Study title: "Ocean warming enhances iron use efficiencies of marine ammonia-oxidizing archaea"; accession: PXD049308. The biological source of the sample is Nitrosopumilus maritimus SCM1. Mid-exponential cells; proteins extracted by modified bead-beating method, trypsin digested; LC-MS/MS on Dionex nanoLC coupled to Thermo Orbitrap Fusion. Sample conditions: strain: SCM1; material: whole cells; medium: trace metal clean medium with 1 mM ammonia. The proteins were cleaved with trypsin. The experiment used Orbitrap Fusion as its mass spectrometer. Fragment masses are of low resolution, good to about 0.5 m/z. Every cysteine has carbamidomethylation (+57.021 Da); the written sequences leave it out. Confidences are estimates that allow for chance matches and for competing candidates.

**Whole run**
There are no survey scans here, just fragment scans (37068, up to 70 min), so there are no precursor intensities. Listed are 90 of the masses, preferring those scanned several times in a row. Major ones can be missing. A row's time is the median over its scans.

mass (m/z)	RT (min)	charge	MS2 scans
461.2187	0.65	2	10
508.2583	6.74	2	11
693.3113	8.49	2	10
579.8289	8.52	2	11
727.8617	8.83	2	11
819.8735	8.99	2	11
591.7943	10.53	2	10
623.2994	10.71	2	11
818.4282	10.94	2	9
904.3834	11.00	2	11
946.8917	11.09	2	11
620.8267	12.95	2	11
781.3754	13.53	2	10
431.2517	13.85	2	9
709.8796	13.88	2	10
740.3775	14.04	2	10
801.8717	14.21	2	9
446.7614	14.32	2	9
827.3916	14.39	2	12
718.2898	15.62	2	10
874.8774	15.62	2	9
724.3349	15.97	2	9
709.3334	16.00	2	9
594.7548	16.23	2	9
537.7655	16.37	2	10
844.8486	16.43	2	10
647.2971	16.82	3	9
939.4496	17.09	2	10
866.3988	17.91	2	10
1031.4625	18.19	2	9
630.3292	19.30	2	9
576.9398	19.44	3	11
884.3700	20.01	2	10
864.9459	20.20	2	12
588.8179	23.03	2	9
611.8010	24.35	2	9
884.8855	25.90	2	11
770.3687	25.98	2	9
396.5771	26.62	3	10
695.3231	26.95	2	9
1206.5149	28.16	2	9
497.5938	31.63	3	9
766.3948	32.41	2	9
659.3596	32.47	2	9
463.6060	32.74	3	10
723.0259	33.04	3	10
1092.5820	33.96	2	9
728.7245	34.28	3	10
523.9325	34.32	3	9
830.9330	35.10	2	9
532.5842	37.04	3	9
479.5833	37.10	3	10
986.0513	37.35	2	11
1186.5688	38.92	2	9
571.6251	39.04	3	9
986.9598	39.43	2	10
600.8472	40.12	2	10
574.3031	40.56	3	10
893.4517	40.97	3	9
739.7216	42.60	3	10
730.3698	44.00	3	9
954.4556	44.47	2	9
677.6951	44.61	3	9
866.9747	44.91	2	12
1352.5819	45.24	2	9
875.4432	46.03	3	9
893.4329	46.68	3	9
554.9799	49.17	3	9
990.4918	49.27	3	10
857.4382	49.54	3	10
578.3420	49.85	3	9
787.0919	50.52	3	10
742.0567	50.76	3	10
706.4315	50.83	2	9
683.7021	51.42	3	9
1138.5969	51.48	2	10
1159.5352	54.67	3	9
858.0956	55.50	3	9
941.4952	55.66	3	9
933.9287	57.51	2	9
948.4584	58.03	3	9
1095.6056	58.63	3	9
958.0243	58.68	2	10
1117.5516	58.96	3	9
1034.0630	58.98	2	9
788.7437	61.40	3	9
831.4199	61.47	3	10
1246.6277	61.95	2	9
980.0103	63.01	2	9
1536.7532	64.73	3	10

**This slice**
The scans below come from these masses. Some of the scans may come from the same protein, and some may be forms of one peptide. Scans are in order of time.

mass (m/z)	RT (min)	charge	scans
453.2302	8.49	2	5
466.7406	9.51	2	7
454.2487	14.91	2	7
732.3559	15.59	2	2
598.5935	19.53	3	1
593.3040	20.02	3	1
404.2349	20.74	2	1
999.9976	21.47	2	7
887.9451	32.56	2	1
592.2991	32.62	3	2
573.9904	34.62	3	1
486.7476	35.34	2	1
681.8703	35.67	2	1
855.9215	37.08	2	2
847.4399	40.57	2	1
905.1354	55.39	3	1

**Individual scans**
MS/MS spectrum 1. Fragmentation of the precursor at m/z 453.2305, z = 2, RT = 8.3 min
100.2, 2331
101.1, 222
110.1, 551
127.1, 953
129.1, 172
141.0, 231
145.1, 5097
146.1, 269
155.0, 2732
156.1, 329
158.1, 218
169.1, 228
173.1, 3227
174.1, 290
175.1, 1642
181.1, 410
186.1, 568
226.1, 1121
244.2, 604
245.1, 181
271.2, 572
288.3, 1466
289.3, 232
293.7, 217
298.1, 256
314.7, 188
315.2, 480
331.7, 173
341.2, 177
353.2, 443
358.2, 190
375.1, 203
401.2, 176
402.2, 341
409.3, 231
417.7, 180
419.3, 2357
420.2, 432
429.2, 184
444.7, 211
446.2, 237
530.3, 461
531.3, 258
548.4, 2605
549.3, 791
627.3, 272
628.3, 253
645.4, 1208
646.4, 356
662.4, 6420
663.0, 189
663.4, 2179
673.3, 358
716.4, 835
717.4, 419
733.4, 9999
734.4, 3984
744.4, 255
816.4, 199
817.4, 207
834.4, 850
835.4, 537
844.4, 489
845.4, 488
Match: ATANEMLR (secure)
Annotation: {"145.1": "a2", "155.0": "b2-H2O", "158.1": "y1-NH3", "173.1": "b2", "175.1": "y1", "226.1": "b3-H2O", "244.2": "b3", "271.2": "y2-NH3", "288.3": "y2", "341.2": "b4-NH3", "358.2": "b4", "402.2": "y3-NH3", "419.3": "y3", "420.2": "y3 M+1", "530.3": "y4-H2O", "548.4": "y4", "549.3": "y4 M+1", "645.4": "y5-NH3", "646.4": "y5-NH3 M+1", "662.4": "y5", "716.4": "y6-NH3", "717.4": "y6-NH3 M+1", "733.4": "y6", "734.4": "y6 M+1", "816.4": "y7-H2O", "817.4": "y7-NH3", "834.4": "y7", "835.4": "y7 M+1"}

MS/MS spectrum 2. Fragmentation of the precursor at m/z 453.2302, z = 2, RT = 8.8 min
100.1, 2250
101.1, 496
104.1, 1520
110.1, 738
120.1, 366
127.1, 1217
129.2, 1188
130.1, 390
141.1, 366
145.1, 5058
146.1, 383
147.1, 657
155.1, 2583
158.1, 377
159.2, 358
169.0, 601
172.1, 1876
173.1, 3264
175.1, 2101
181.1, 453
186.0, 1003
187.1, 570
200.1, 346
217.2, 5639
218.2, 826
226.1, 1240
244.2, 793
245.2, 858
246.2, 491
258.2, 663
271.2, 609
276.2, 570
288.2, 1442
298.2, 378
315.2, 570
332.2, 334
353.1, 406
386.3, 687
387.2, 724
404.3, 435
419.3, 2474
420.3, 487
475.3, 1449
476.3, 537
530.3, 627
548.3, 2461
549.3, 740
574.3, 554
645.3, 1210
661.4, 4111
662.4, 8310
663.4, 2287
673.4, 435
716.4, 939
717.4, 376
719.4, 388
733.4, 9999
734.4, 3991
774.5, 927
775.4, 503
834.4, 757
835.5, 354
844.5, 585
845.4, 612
The same precursor as scan 1 and at about the same time. Recurring here: that scan's b3, y1, y2, y3, y4, y5, y6 and y7.
Match: ATANEMLR (secure)
Annotation: {"104.1": "immonium M", "145.1": "a2", "155.1": "b2-H2O", "158.1": "y1-NH3", "173.1": "b2", "175.1": "y1", "226.1": "b3-H2O", "244.2": "b3", "271.2": "y2-NH3", "288.2": "y2", "419.3": "y3", "420.3": "y3 M+1", "530.3": "y4-H2O", "548.3": "y4", "549.3": "y4 M+1", "645.3": "y5-NH3", "662.4": "y5", "663.4": "y5 M+1", "716.4": "y6-NH3", "717.4": "y6-NH3 M+1", "733.4": "y6", "734.4": "y6 M+1", "834.4": "y7", "835.5": "y7 M+1"}

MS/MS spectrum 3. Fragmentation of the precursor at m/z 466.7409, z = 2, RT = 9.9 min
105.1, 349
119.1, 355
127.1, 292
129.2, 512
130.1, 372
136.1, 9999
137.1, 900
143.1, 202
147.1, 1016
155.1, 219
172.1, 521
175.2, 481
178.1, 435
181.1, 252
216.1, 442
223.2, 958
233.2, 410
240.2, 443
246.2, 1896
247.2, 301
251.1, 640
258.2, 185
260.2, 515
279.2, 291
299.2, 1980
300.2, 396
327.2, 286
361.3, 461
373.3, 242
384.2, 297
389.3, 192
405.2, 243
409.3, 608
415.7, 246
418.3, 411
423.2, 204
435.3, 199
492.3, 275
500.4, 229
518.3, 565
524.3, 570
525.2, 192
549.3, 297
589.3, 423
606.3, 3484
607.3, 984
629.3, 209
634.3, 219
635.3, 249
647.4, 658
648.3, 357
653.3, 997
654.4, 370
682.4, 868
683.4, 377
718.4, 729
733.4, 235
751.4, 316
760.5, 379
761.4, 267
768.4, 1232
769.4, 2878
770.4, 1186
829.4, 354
Match: YSGTYTIK (secure)
Annotation: {"129.2": "y1-H2O", "147.1": "y1", "223.2": "a2", "233.2": "b2-H2O", "251.1": "b2", "260.2": "y2", "361.3": "y3", "409.3": "b4", "524.3": "y4", "525.2": "y4 M+1", "682.4": "y6", "683.4": "y6 M+1", "751.4": "y7-H2O", "768.4": "b7-H2O", "769.4": "y7", "770.4": "y7 M+1"}

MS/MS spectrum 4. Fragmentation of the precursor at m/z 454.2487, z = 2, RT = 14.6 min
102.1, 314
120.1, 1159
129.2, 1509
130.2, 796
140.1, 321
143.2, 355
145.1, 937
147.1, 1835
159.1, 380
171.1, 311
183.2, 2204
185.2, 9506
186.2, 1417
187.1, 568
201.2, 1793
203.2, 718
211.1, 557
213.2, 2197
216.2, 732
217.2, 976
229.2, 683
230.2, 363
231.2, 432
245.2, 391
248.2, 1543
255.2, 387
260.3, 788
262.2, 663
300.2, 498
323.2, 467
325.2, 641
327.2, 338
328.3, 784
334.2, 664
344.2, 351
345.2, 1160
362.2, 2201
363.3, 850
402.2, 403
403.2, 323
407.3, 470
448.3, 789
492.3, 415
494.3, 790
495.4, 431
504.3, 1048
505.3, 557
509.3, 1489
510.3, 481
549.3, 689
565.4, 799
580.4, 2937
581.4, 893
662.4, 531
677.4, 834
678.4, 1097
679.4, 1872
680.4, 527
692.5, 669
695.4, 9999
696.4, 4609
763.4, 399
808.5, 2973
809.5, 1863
Match: VLDAFNTK (probable)
Annotation: {"120.1": "immonium F", "129.2": "y1-H2O", "147.1": "y1", "185.2": "a2", "213.2": "b2", "231.2": "y2-NH3", "248.2": "y2", "255.2": "y4^2", "300.2": "a3", "328.3": "b3", "344.2": "y3-H2O", "345.2": "y3-NH3", "362.2": "y3", "492.3": "y4-NH3", "509.3": "y4", "510.3": "y4 M+1", "580.4": "y5", "581.4": "y5 M+1", "677.4": "y6-H2O", "678.4": "y6-NH3", "695.4": "y6", "696.4": "y6 M+1", "808.5": "y7", "809.5": "y7 M+1"}

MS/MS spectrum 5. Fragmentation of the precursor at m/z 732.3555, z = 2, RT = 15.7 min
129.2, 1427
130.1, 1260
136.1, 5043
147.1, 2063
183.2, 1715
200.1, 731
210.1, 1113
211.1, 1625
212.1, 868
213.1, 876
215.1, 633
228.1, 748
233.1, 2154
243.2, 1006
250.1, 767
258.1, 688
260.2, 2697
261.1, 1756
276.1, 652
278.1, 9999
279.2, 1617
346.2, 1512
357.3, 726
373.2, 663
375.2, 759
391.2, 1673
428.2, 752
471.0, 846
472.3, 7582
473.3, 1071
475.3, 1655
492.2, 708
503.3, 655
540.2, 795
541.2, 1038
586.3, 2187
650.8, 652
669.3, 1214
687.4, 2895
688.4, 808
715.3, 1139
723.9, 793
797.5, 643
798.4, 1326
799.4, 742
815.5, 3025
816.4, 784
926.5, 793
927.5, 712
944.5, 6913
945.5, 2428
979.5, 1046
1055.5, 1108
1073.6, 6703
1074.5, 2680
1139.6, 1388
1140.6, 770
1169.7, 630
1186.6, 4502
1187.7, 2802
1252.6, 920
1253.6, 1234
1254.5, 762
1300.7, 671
Match: YNLEEQTNPDLK (secure)
Annotation: {"129.2": "y1-H2O", "147.1": "y1", "243.2": "y2-NH3", "250.1": "a2", "260.2": "y2", "278.1": "b2", "357.3": "y3-H2O", "373.2": "b3-H2O", "375.2": "y3", "391.2": "b3", "472.3": "y4", "473.3": "y4 M+1", "492.2": "a4", "503.3": "b4-NH3", "586.3": "y5", "650.8": "y11^2", "687.4": "y6", "688.4": "y6 M+1", "797.5": "y7-H2O", "798.4": "y7-NH3", "799.4": "y7-NH3 M+1", "815.5": "y7", "816.4": "y7 M+1", "926.5": "y8-H2O", "944.5": "y8", "945.5": "y8 M+1", "1055.5": "y9-H2O", "1073.6": "y9", "1074.5": "y9 M+1", "1169.7": "y10-NH3", "1186.6": "y10", "1187.7": "y10 M+1"}

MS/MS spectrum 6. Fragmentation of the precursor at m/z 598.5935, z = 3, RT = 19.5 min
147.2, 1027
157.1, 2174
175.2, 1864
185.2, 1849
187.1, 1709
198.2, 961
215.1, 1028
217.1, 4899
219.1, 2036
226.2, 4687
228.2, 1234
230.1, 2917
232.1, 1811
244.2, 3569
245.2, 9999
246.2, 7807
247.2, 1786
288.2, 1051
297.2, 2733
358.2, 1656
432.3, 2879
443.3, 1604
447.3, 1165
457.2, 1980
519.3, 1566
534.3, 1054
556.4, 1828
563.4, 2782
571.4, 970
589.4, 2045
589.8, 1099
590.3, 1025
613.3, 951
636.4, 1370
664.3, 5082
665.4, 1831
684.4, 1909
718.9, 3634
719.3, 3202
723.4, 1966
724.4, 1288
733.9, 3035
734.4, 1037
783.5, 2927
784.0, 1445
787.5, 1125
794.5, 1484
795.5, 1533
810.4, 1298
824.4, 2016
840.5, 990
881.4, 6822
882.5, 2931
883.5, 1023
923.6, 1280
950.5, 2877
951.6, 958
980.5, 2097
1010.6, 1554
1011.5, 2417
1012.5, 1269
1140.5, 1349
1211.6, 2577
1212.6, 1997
Match: DEIPQACVGCTMADAR (secure)
Annotation: {"175.2": "y1", "217.1": "a2", "245.2": "b2", "246.2": "y2", "358.2": "b3", "432.3": "y4", "457.2": "b8^2", "563.4": "y5", "636.4": "b6-H2O", "664.3": "y6", "665.4": "y6 M+1", "718.9": "y13^2", "810.4": "b15^2", "824.4": "y7", "881.4": "y8", "882.5": "y8 M+1", "980.5": "y9", "1140.5": "y10", "1211.6": "y11", "1212.6": "y11 M+1"}

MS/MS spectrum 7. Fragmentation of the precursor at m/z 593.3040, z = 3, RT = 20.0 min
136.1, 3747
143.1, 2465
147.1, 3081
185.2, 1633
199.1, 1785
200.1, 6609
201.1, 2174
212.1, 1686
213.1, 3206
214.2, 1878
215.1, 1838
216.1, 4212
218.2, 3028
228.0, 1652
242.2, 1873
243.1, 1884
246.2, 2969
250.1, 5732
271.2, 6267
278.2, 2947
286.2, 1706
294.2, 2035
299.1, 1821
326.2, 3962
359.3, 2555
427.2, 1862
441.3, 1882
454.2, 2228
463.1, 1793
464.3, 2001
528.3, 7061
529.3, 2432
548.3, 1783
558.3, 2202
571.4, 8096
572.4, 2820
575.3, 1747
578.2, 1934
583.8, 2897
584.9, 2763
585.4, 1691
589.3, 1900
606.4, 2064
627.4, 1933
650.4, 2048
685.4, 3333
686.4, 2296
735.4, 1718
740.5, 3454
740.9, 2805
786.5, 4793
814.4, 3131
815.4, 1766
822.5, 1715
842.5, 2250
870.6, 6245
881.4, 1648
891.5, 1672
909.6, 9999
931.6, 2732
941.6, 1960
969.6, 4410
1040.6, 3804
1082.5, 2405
Match: SKYNLEEQTNPDLKV (secure)
Annotation: {"136.1": "immonium Y", "216.1": "b2", "246.2": "y2", "286.2": "y5^2", "359.3": "y3", "571.4": "y5", "572.4": "y5 M+1", "589.3": "b5-NH3", "606.4": "b5", "685.4": "y6", "735.4": "b6", "786.5": "y7"}

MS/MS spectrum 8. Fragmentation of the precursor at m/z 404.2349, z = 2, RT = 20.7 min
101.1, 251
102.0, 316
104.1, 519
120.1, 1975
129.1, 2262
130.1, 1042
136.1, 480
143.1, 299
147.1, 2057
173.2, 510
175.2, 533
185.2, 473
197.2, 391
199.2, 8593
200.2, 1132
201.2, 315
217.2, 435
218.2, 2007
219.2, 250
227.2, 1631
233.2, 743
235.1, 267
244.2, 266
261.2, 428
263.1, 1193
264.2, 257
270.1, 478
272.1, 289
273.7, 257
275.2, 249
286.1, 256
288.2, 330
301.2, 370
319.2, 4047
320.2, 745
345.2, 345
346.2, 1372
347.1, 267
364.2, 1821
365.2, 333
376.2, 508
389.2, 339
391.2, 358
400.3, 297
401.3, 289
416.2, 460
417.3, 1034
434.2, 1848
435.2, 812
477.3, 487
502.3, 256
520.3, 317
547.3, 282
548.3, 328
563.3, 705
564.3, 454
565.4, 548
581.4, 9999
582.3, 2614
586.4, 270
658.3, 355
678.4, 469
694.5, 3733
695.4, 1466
Match: LLFDTAK (secure)
Annotation: {"120.1": "immonium F", "129.1": "y1-H2O", "147.1": "y1", "199.2": "a2", "218.2": "y2", "227.2": "b2", "301.2": "y3-H2O", "319.2": "y3", "346.2": "a3", "416.2": "y4-H2O", "417.3": "y4-NH3", "434.2": "y4", "563.3": "y5-H2O", "581.4": "y5", "582.3": "y5 M+1", "694.5": "y6", "695.4": "y6 M+1"}

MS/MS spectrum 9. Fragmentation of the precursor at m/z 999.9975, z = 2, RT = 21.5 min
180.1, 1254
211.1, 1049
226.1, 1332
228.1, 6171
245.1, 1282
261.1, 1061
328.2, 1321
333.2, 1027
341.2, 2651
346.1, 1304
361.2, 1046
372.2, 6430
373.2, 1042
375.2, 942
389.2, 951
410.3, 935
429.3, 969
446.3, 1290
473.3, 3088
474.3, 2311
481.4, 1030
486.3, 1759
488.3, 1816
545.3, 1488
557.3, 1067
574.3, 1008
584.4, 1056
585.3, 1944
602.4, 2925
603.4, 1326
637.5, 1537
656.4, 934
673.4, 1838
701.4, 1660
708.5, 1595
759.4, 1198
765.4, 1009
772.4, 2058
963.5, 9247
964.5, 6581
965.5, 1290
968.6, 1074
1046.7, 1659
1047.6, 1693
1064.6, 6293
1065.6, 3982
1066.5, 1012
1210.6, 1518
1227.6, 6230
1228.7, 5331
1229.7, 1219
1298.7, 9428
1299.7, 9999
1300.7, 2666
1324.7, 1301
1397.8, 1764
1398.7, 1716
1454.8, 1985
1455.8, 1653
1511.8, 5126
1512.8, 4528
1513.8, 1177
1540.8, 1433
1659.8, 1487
Match: VQLM(ox)GGVAYTPTYETPQK (secure)
Annotation: {"211.1": "b2-NH3", "228.1": "b2", "341.2": "b3", "372.2": "y3", "373.2": "y3 M+1", "473.3": "y4", "488.3": "b4", "545.3": "b5", "574.3": "a6", "584.4": "b6-H2O or y5-H2O", "585.3": "b6-NH3 or y5-NH3", "602.4": "y5 or b6", "673.4": "a7", "701.4": "b7", "765.4": "y6", "772.4": "b8", "963.5": "y8", "964.5": "y8 M+1", "1046.7": "y9-H2O", "1047.6": "y9-NH3", "1064.6": "y9", "1065.6": "y9 M+1", "1210.6": "y10-NH3", "1227.6": "y10", "1228.7": "y10 M+1", "1298.7": "y11", "1397.8": "y12 or b13", "1454.8": "y13", "1455.8": "y13 M+1", "1511.8": "y14", "1512.8": "y14 M+1"}

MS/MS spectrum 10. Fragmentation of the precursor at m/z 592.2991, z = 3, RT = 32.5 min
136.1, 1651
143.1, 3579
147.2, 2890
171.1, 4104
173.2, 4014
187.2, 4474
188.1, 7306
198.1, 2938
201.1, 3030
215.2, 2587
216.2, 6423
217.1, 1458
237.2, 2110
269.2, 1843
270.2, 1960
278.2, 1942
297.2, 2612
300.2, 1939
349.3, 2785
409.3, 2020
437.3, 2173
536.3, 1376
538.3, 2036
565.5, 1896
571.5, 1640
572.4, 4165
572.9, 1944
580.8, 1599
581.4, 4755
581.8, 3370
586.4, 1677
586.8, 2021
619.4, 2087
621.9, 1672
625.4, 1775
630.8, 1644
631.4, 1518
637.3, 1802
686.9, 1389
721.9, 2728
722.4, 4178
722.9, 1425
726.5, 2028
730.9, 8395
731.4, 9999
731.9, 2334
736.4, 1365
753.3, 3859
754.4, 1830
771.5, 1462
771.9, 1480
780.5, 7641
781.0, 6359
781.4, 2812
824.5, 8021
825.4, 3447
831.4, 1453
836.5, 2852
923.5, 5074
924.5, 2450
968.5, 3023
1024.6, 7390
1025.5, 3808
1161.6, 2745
Match: NTVAEVHTVAGAFEAMK (secure)
Annotation: {"147.2": "y1", "188.1": "a2", "198.1": "b2-H2O", "216.2": "b2", "278.2": "y2", "297.2": "b3-H2O", "349.3": "y3", "581.4": "y11^2", "621.9": "y12-H2O^2", "625.4": "y5", "630.8": "y12^2", "721.9": "y14-H2O^2", "730.9": "y14^2", "736.4": "y7-NH3", "753.3": "y7", "754.4": "y7 M+1", "771.5": "y15-H2O^2", "780.5": "y15^2", "824.5": "y8", "825.4": "y8 M+1", "923.5": "y9", "924.5": "y9 M+1", "1024.6": "y10", "1025.5": "y10 M+1", "1161.6": "y11"}

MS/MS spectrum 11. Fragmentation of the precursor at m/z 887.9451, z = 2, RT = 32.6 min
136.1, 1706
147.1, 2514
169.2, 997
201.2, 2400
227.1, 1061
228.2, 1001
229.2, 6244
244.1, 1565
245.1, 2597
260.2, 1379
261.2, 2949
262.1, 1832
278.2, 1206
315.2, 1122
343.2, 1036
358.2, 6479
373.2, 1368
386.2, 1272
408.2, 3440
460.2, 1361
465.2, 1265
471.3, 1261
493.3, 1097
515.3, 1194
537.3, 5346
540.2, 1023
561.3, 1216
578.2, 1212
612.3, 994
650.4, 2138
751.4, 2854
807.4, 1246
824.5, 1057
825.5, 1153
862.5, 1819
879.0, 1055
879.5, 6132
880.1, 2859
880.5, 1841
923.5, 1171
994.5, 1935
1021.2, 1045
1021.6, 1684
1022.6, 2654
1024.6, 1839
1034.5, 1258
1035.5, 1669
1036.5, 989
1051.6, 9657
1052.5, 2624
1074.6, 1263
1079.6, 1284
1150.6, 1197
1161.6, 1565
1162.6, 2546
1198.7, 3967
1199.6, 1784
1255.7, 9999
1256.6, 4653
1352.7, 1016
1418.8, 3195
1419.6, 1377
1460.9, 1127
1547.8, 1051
Same neutral mass as scan 10, at another charge and at about the same time. Recurring here: scan 10's y1, y2, y8, y9, y10 and y11.
Match: NTVAEVHTVAGAFEAMK (secure)
Annotation: {"147.1": "y1", "260.2": "y2-H2O", "261.2": "y2-NH3", "278.2": "y2", "315.2": "b3", "358.2": "a4", "386.2": "b4", "460.2": "y4-H2O", "515.3": "b5", "751.4": "b7", "807.4": "y8-NH3", "824.5": "y8", "879.0": "parent-H2O^2", "923.5": "y9", "1022.6": "b10", "1024.6": "y10", "1079.6": "b11", "1150.6": "b12", "1161.6": "y11", "1460.9": "y14"}

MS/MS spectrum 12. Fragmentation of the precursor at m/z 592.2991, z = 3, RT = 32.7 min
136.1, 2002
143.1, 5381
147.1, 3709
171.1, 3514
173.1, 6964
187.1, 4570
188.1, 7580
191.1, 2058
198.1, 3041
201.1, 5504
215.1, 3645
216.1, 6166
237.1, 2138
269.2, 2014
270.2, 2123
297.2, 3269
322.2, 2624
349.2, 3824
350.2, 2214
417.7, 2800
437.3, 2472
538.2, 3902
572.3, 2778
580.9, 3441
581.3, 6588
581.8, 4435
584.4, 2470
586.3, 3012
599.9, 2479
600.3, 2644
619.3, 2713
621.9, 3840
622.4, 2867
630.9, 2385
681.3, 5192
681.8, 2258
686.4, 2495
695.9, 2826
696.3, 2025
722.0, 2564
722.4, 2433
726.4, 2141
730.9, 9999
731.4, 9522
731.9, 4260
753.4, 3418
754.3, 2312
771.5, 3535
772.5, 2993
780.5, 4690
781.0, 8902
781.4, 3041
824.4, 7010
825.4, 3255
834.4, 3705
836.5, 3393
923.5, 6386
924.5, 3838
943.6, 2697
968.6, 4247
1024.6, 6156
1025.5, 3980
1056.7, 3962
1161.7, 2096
Same precursor as scan 10 and at about the same time. The peaks in common include scan 10's y8, y9, y10, y11, y11^2, y12^2, y14^2 and y15^2.
Match: NTVAEVHTVAGAFEAMK (secure)
Annotation: {"147.1": "y1", "188.1": "a2", "198.1": "b2-H2O", "216.1": "b2", "297.2": "b3-H2O", "349.2": "y3", "417.7": "b8-H2O^2", "572.3": "y11-H2O^2", "581.3": "y11^2", "630.9": "y12^2", "686.4": "y13-H2O^2", "696.3": "y6", "722.0": "y14-H2O^2", "730.9": "y14^2", "753.4": "y7", "780.5": "y15^2", "824.4": "y8", "825.4": "y8 M+1", "923.5": "y9", "924.5": "y9 M+1", "1024.6": "y10", "1025.5": "y10 M+1", "1161.7": "y11"}

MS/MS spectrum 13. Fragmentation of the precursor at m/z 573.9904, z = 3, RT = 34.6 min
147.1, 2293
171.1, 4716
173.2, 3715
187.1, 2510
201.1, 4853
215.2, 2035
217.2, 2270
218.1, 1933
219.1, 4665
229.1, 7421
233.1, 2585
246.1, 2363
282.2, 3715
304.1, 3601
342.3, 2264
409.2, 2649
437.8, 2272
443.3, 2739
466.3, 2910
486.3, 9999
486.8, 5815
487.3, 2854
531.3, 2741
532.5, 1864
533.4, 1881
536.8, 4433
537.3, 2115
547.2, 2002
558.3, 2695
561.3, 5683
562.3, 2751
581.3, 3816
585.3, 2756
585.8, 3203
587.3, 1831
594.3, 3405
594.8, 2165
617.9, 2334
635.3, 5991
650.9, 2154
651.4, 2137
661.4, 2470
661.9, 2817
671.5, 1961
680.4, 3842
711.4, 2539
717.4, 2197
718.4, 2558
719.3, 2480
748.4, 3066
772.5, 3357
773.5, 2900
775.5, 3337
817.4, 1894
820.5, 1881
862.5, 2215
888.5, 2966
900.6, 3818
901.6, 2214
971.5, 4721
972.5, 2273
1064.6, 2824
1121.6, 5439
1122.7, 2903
Match: LSVVSIGPFTSDELKK (secure)
Annotation: {"147.1": "y1", "173.2": "a2", "201.1": "b2", "282.2": "b3-H2O", "486.3": "b5", "561.3": "y10^2", "617.9": "y11^2", "661.4": "y12^2", "820.5": "y7", "900.6": "b9", "901.6": "b9 M+1", "1064.6": "y9", "1121.6": "y10", "1122.7": "y10 M+1"}

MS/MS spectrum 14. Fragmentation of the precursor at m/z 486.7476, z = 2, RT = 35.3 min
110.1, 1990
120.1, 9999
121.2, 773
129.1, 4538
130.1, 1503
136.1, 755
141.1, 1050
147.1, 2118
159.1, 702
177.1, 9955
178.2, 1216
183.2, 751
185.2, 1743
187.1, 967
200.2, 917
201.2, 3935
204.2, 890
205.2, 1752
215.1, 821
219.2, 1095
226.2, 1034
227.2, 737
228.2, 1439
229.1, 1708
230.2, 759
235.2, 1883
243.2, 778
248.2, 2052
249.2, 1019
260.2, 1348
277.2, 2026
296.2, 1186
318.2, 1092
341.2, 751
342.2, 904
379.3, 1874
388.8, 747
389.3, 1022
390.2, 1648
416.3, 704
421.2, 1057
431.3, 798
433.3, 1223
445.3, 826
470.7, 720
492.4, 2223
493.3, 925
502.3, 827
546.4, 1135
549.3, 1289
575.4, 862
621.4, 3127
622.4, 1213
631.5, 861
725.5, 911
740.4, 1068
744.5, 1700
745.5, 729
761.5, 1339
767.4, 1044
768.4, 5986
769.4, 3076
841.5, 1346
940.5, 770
Match: GFFEIMTK (secure)
Annotation: {"120.1": "immonium F", "129.1": "y1-H2O", "147.1": "y1", "177.1": "a2", "187.1": "b2-H2O", "205.2": "b2", "248.2": "y2", "379.3": "y3", "492.4": "y4", "493.3": "y4 M+1", "621.4": "y5", "622.4": "y5 M+1", "725.5": "b6", "768.4": "y6", "769.4": "y6 M+1"}

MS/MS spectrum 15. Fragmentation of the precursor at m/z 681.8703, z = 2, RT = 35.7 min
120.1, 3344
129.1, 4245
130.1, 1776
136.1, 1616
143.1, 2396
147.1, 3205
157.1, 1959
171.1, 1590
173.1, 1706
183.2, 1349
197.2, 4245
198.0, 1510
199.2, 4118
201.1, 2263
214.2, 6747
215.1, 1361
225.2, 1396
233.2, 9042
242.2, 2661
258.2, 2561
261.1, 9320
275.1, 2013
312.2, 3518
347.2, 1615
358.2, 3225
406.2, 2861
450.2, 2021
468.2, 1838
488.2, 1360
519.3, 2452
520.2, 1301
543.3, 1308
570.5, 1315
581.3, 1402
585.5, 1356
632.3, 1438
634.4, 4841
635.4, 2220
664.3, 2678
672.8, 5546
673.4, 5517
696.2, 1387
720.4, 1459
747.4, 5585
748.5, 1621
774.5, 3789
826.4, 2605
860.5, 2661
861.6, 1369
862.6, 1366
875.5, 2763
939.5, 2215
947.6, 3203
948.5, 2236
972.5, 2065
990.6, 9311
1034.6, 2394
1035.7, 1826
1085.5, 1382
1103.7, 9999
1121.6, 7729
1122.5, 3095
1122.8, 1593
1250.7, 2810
Match: QLSSSLIDIMQK (secure)
Annotation: {"129.1": "y1-H2O", "147.1": "y1", "214.2": "a2", "225.2": "b2-NH3", "242.2": "b2", "258.2": "y2-NH3", "275.1": "y2", "312.2": "b3-NH3", "406.2": "y3", "519.3": "y4", "634.4": "y5", "635.4": "y5 M+1", "672.8": "parent-H2O^2", "747.4": "y6", "748.5": "y6 M+1", "826.4": "b8-H2O", "860.5": "y7", "861.6": "y7 M+1", "939.5": "b9-H2O", "947.6": "y8", "948.5": "y8 M+1", "1034.6": "y9", "1035.7": "y9 M+1", "1121.6": "y10", "1122.5": "y10 M+1"}

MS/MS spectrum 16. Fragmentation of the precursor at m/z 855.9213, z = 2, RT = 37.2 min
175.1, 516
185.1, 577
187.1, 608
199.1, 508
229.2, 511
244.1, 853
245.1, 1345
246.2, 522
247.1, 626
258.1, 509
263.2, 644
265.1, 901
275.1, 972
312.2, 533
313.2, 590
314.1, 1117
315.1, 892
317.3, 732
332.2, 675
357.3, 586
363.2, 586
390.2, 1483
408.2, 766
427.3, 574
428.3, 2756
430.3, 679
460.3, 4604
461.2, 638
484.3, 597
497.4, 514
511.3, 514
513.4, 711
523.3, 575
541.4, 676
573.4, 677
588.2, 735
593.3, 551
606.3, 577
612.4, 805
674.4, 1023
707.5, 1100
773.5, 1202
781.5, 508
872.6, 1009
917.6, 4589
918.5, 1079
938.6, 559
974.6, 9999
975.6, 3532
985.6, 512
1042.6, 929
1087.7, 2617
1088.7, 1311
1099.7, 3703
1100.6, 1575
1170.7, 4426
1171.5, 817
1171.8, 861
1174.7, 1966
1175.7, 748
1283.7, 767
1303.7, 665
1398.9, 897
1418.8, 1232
Match: EYDESLGPINYLAAR (secure)
Annotation: {"175.1": "y1", "229.2": "y2-NH3", "246.2": "y2", "265.1": "a2", "275.1": "b2-H2O", "317.3": "y3", "390.2": "b3-H2O", "408.2": "b3", "430.3": "y4", "593.3": "y5", "606.3": "b5-H2O", "707.5": "y6", "917.6": "y8", "918.5": "y8 M+1", "974.6": "y9", "975.6": "y9 M+1", "1087.7": "y10", "1088.7": "y10 M+1", "1174.7": "y11", "1175.7": "y11 M+1", "1303.7": "y12", "1418.8": "y13"}

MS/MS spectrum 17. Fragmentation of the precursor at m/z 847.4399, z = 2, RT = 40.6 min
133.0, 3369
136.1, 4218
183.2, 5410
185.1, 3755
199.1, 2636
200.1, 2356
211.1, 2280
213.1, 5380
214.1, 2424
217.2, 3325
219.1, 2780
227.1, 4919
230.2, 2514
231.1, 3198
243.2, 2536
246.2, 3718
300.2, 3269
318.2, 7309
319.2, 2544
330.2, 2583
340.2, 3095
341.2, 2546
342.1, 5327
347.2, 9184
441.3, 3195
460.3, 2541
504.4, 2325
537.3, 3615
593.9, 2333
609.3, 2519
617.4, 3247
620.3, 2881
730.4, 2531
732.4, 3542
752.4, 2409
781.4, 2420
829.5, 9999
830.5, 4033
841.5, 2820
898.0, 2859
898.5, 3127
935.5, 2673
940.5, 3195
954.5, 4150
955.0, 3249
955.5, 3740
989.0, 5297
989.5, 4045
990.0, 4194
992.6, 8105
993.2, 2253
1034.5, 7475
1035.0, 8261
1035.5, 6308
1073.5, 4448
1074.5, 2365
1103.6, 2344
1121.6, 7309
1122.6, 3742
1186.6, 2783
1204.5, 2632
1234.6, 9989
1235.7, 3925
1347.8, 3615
Match: FAQILEYPDLDIEK (secure)
Annotation: {"136.1": "immonium Y", "219.1": "b2", "330.2": "b3-NH3", "347.2": "b3", "460.3": "b4", "504.4": "y4", "617.4": "y5", "732.4": "y6", "829.5": "y7", "830.5": "y7 M+1", "992.6": "y8", "1103.6": "y9-H2O", "1121.6": "y9", "1122.6": "y9 M+1", "1234.6": "y10", "1235.7": "y10 M+1", "1347.8": "y11"}

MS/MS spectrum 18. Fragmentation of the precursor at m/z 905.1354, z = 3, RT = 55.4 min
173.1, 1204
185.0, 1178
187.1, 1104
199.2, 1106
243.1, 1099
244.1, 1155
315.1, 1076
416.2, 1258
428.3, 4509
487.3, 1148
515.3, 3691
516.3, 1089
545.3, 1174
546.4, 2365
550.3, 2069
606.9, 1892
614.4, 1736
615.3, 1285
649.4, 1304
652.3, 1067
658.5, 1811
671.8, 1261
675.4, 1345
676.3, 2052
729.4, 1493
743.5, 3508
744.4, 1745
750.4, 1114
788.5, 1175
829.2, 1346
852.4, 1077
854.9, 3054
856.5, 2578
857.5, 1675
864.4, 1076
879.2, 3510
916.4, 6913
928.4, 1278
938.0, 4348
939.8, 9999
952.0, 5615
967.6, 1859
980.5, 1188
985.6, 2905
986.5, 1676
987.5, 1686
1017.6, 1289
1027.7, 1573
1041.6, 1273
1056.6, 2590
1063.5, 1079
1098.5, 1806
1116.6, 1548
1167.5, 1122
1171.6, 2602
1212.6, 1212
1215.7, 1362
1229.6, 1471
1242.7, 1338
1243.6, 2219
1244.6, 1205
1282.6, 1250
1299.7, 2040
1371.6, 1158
Match: NPNPQTLSYTLIAQDAEIEVSPGVR via the M+1 peak (probable)
Annotation: {"428.3": "y4", "515.3": "y5", "516.3": "y5 M+1", "614.4": "y6", "652.3": "b6", "671.8": "b12^2", "743.5": "y7", "744.4": "y7 M+1", "829.2": "b15^2", "852.4": "b8", "856.5": "y8", "857.5": "y8 M+1", "864.4": "b16^2", "967.6": "y9-H2O", "985.6": "y9", "986.5": "y9 M+1", "987.5": "a9", "1056.6": "y10", "1098.5": "b10-H2O", "1116.6": "b10", "1171.6": "y11", "1212.6": "b11-NH3", "1229.6": "b11", "1282.6": "y12-NH3", "1299.7": "y12"}

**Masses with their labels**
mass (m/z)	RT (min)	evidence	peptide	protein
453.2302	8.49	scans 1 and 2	ATANEMLR	PEFG-CTERM sorting domain-containing protein (A9A455)
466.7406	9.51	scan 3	YSGTYTIK	PEFG-CTERM sorting domain-containing protein (A9A455)
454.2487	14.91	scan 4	VLDAFNTK	Glutamate dehydrogenase (A9A2G9)
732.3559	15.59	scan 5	YNLEEQTNPDLK	Precorrin-3B C17-methyltransferase (A9A2X1)
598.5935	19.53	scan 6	DEIPQACVGCTMADAR	PEFG-CTERM sorting domain-containing protein (A9A455)
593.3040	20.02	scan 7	SKYNLEEQTNPDLKV	Precorrin-3B C17-methyltransferase (A9A2X1)
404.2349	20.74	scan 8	LLFDTAK	Uroporphyrinogen III synthase HEM4 (A9A1A3)
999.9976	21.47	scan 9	VQLM(ox)GGVAYTPTYETPQK	PEFG-CTERM sorting domain-containing protein (A9A455)
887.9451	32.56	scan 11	NTVAEVHTVAGAFEAMK	Uroporphyrinogen III synthase HEM4 (A9A1A3)
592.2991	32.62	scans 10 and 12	NTVAEVHTVAGAFEAMK	Uroporphyrinogen III synthase HEM4 (A9A1A3)
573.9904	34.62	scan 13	LSVVSIGPFTSDELKK	Uroporphyrinogen III synthase HEM4 (A9A1A3)
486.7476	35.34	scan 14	GFFEIMTK	Uroporphyrinogen III synthase HEM4 (A9A1A3)
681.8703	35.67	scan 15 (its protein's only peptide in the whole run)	QLSSSLIDIMQK	Uncharacterized protein (A9A478) (rests on one peptide)
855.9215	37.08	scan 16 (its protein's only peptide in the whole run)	EYDESLGPINYLAAR	Roadblock/LAMTOR2 domain-containing protein (A9A3G0) (rests on one peptide)
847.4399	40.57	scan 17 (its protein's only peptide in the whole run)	FAQILEYPDLDIEK	Protein SirB1 N-terminal domain-containing protein (A9A2M5) (rests on one peptide)
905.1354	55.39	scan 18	NPNPQTLSYTLIAQDAEIEVSPGVR via the M+1 peak	Copper-containing nitrite reductase (A9A2L1)

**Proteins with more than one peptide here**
- Scans 1, 2, 3, 6 and 9: 4 peptides of PEFG-CTERM sorting domain-containing protein (Nmar_0343, A9A455). These scans cover residues 27-50, 123-130 and 144-161 of its 294 residues.
- Scans 5 and 7: 2 peptides of Precorrin-3B C17-methyltransferase (Nmar_1752, A9A2X1). These scans cover residues 250-264 of its 264 residues.
- Scans 8, 10, 11, 12, 13 and 14: 4 peptides of Uroporphyrinogen III synthase HEM4 (Nmar_0493, A9A1A3). These scans cover residues 71-77, 204-211, 225-240 and 245-261 of its 267 residues.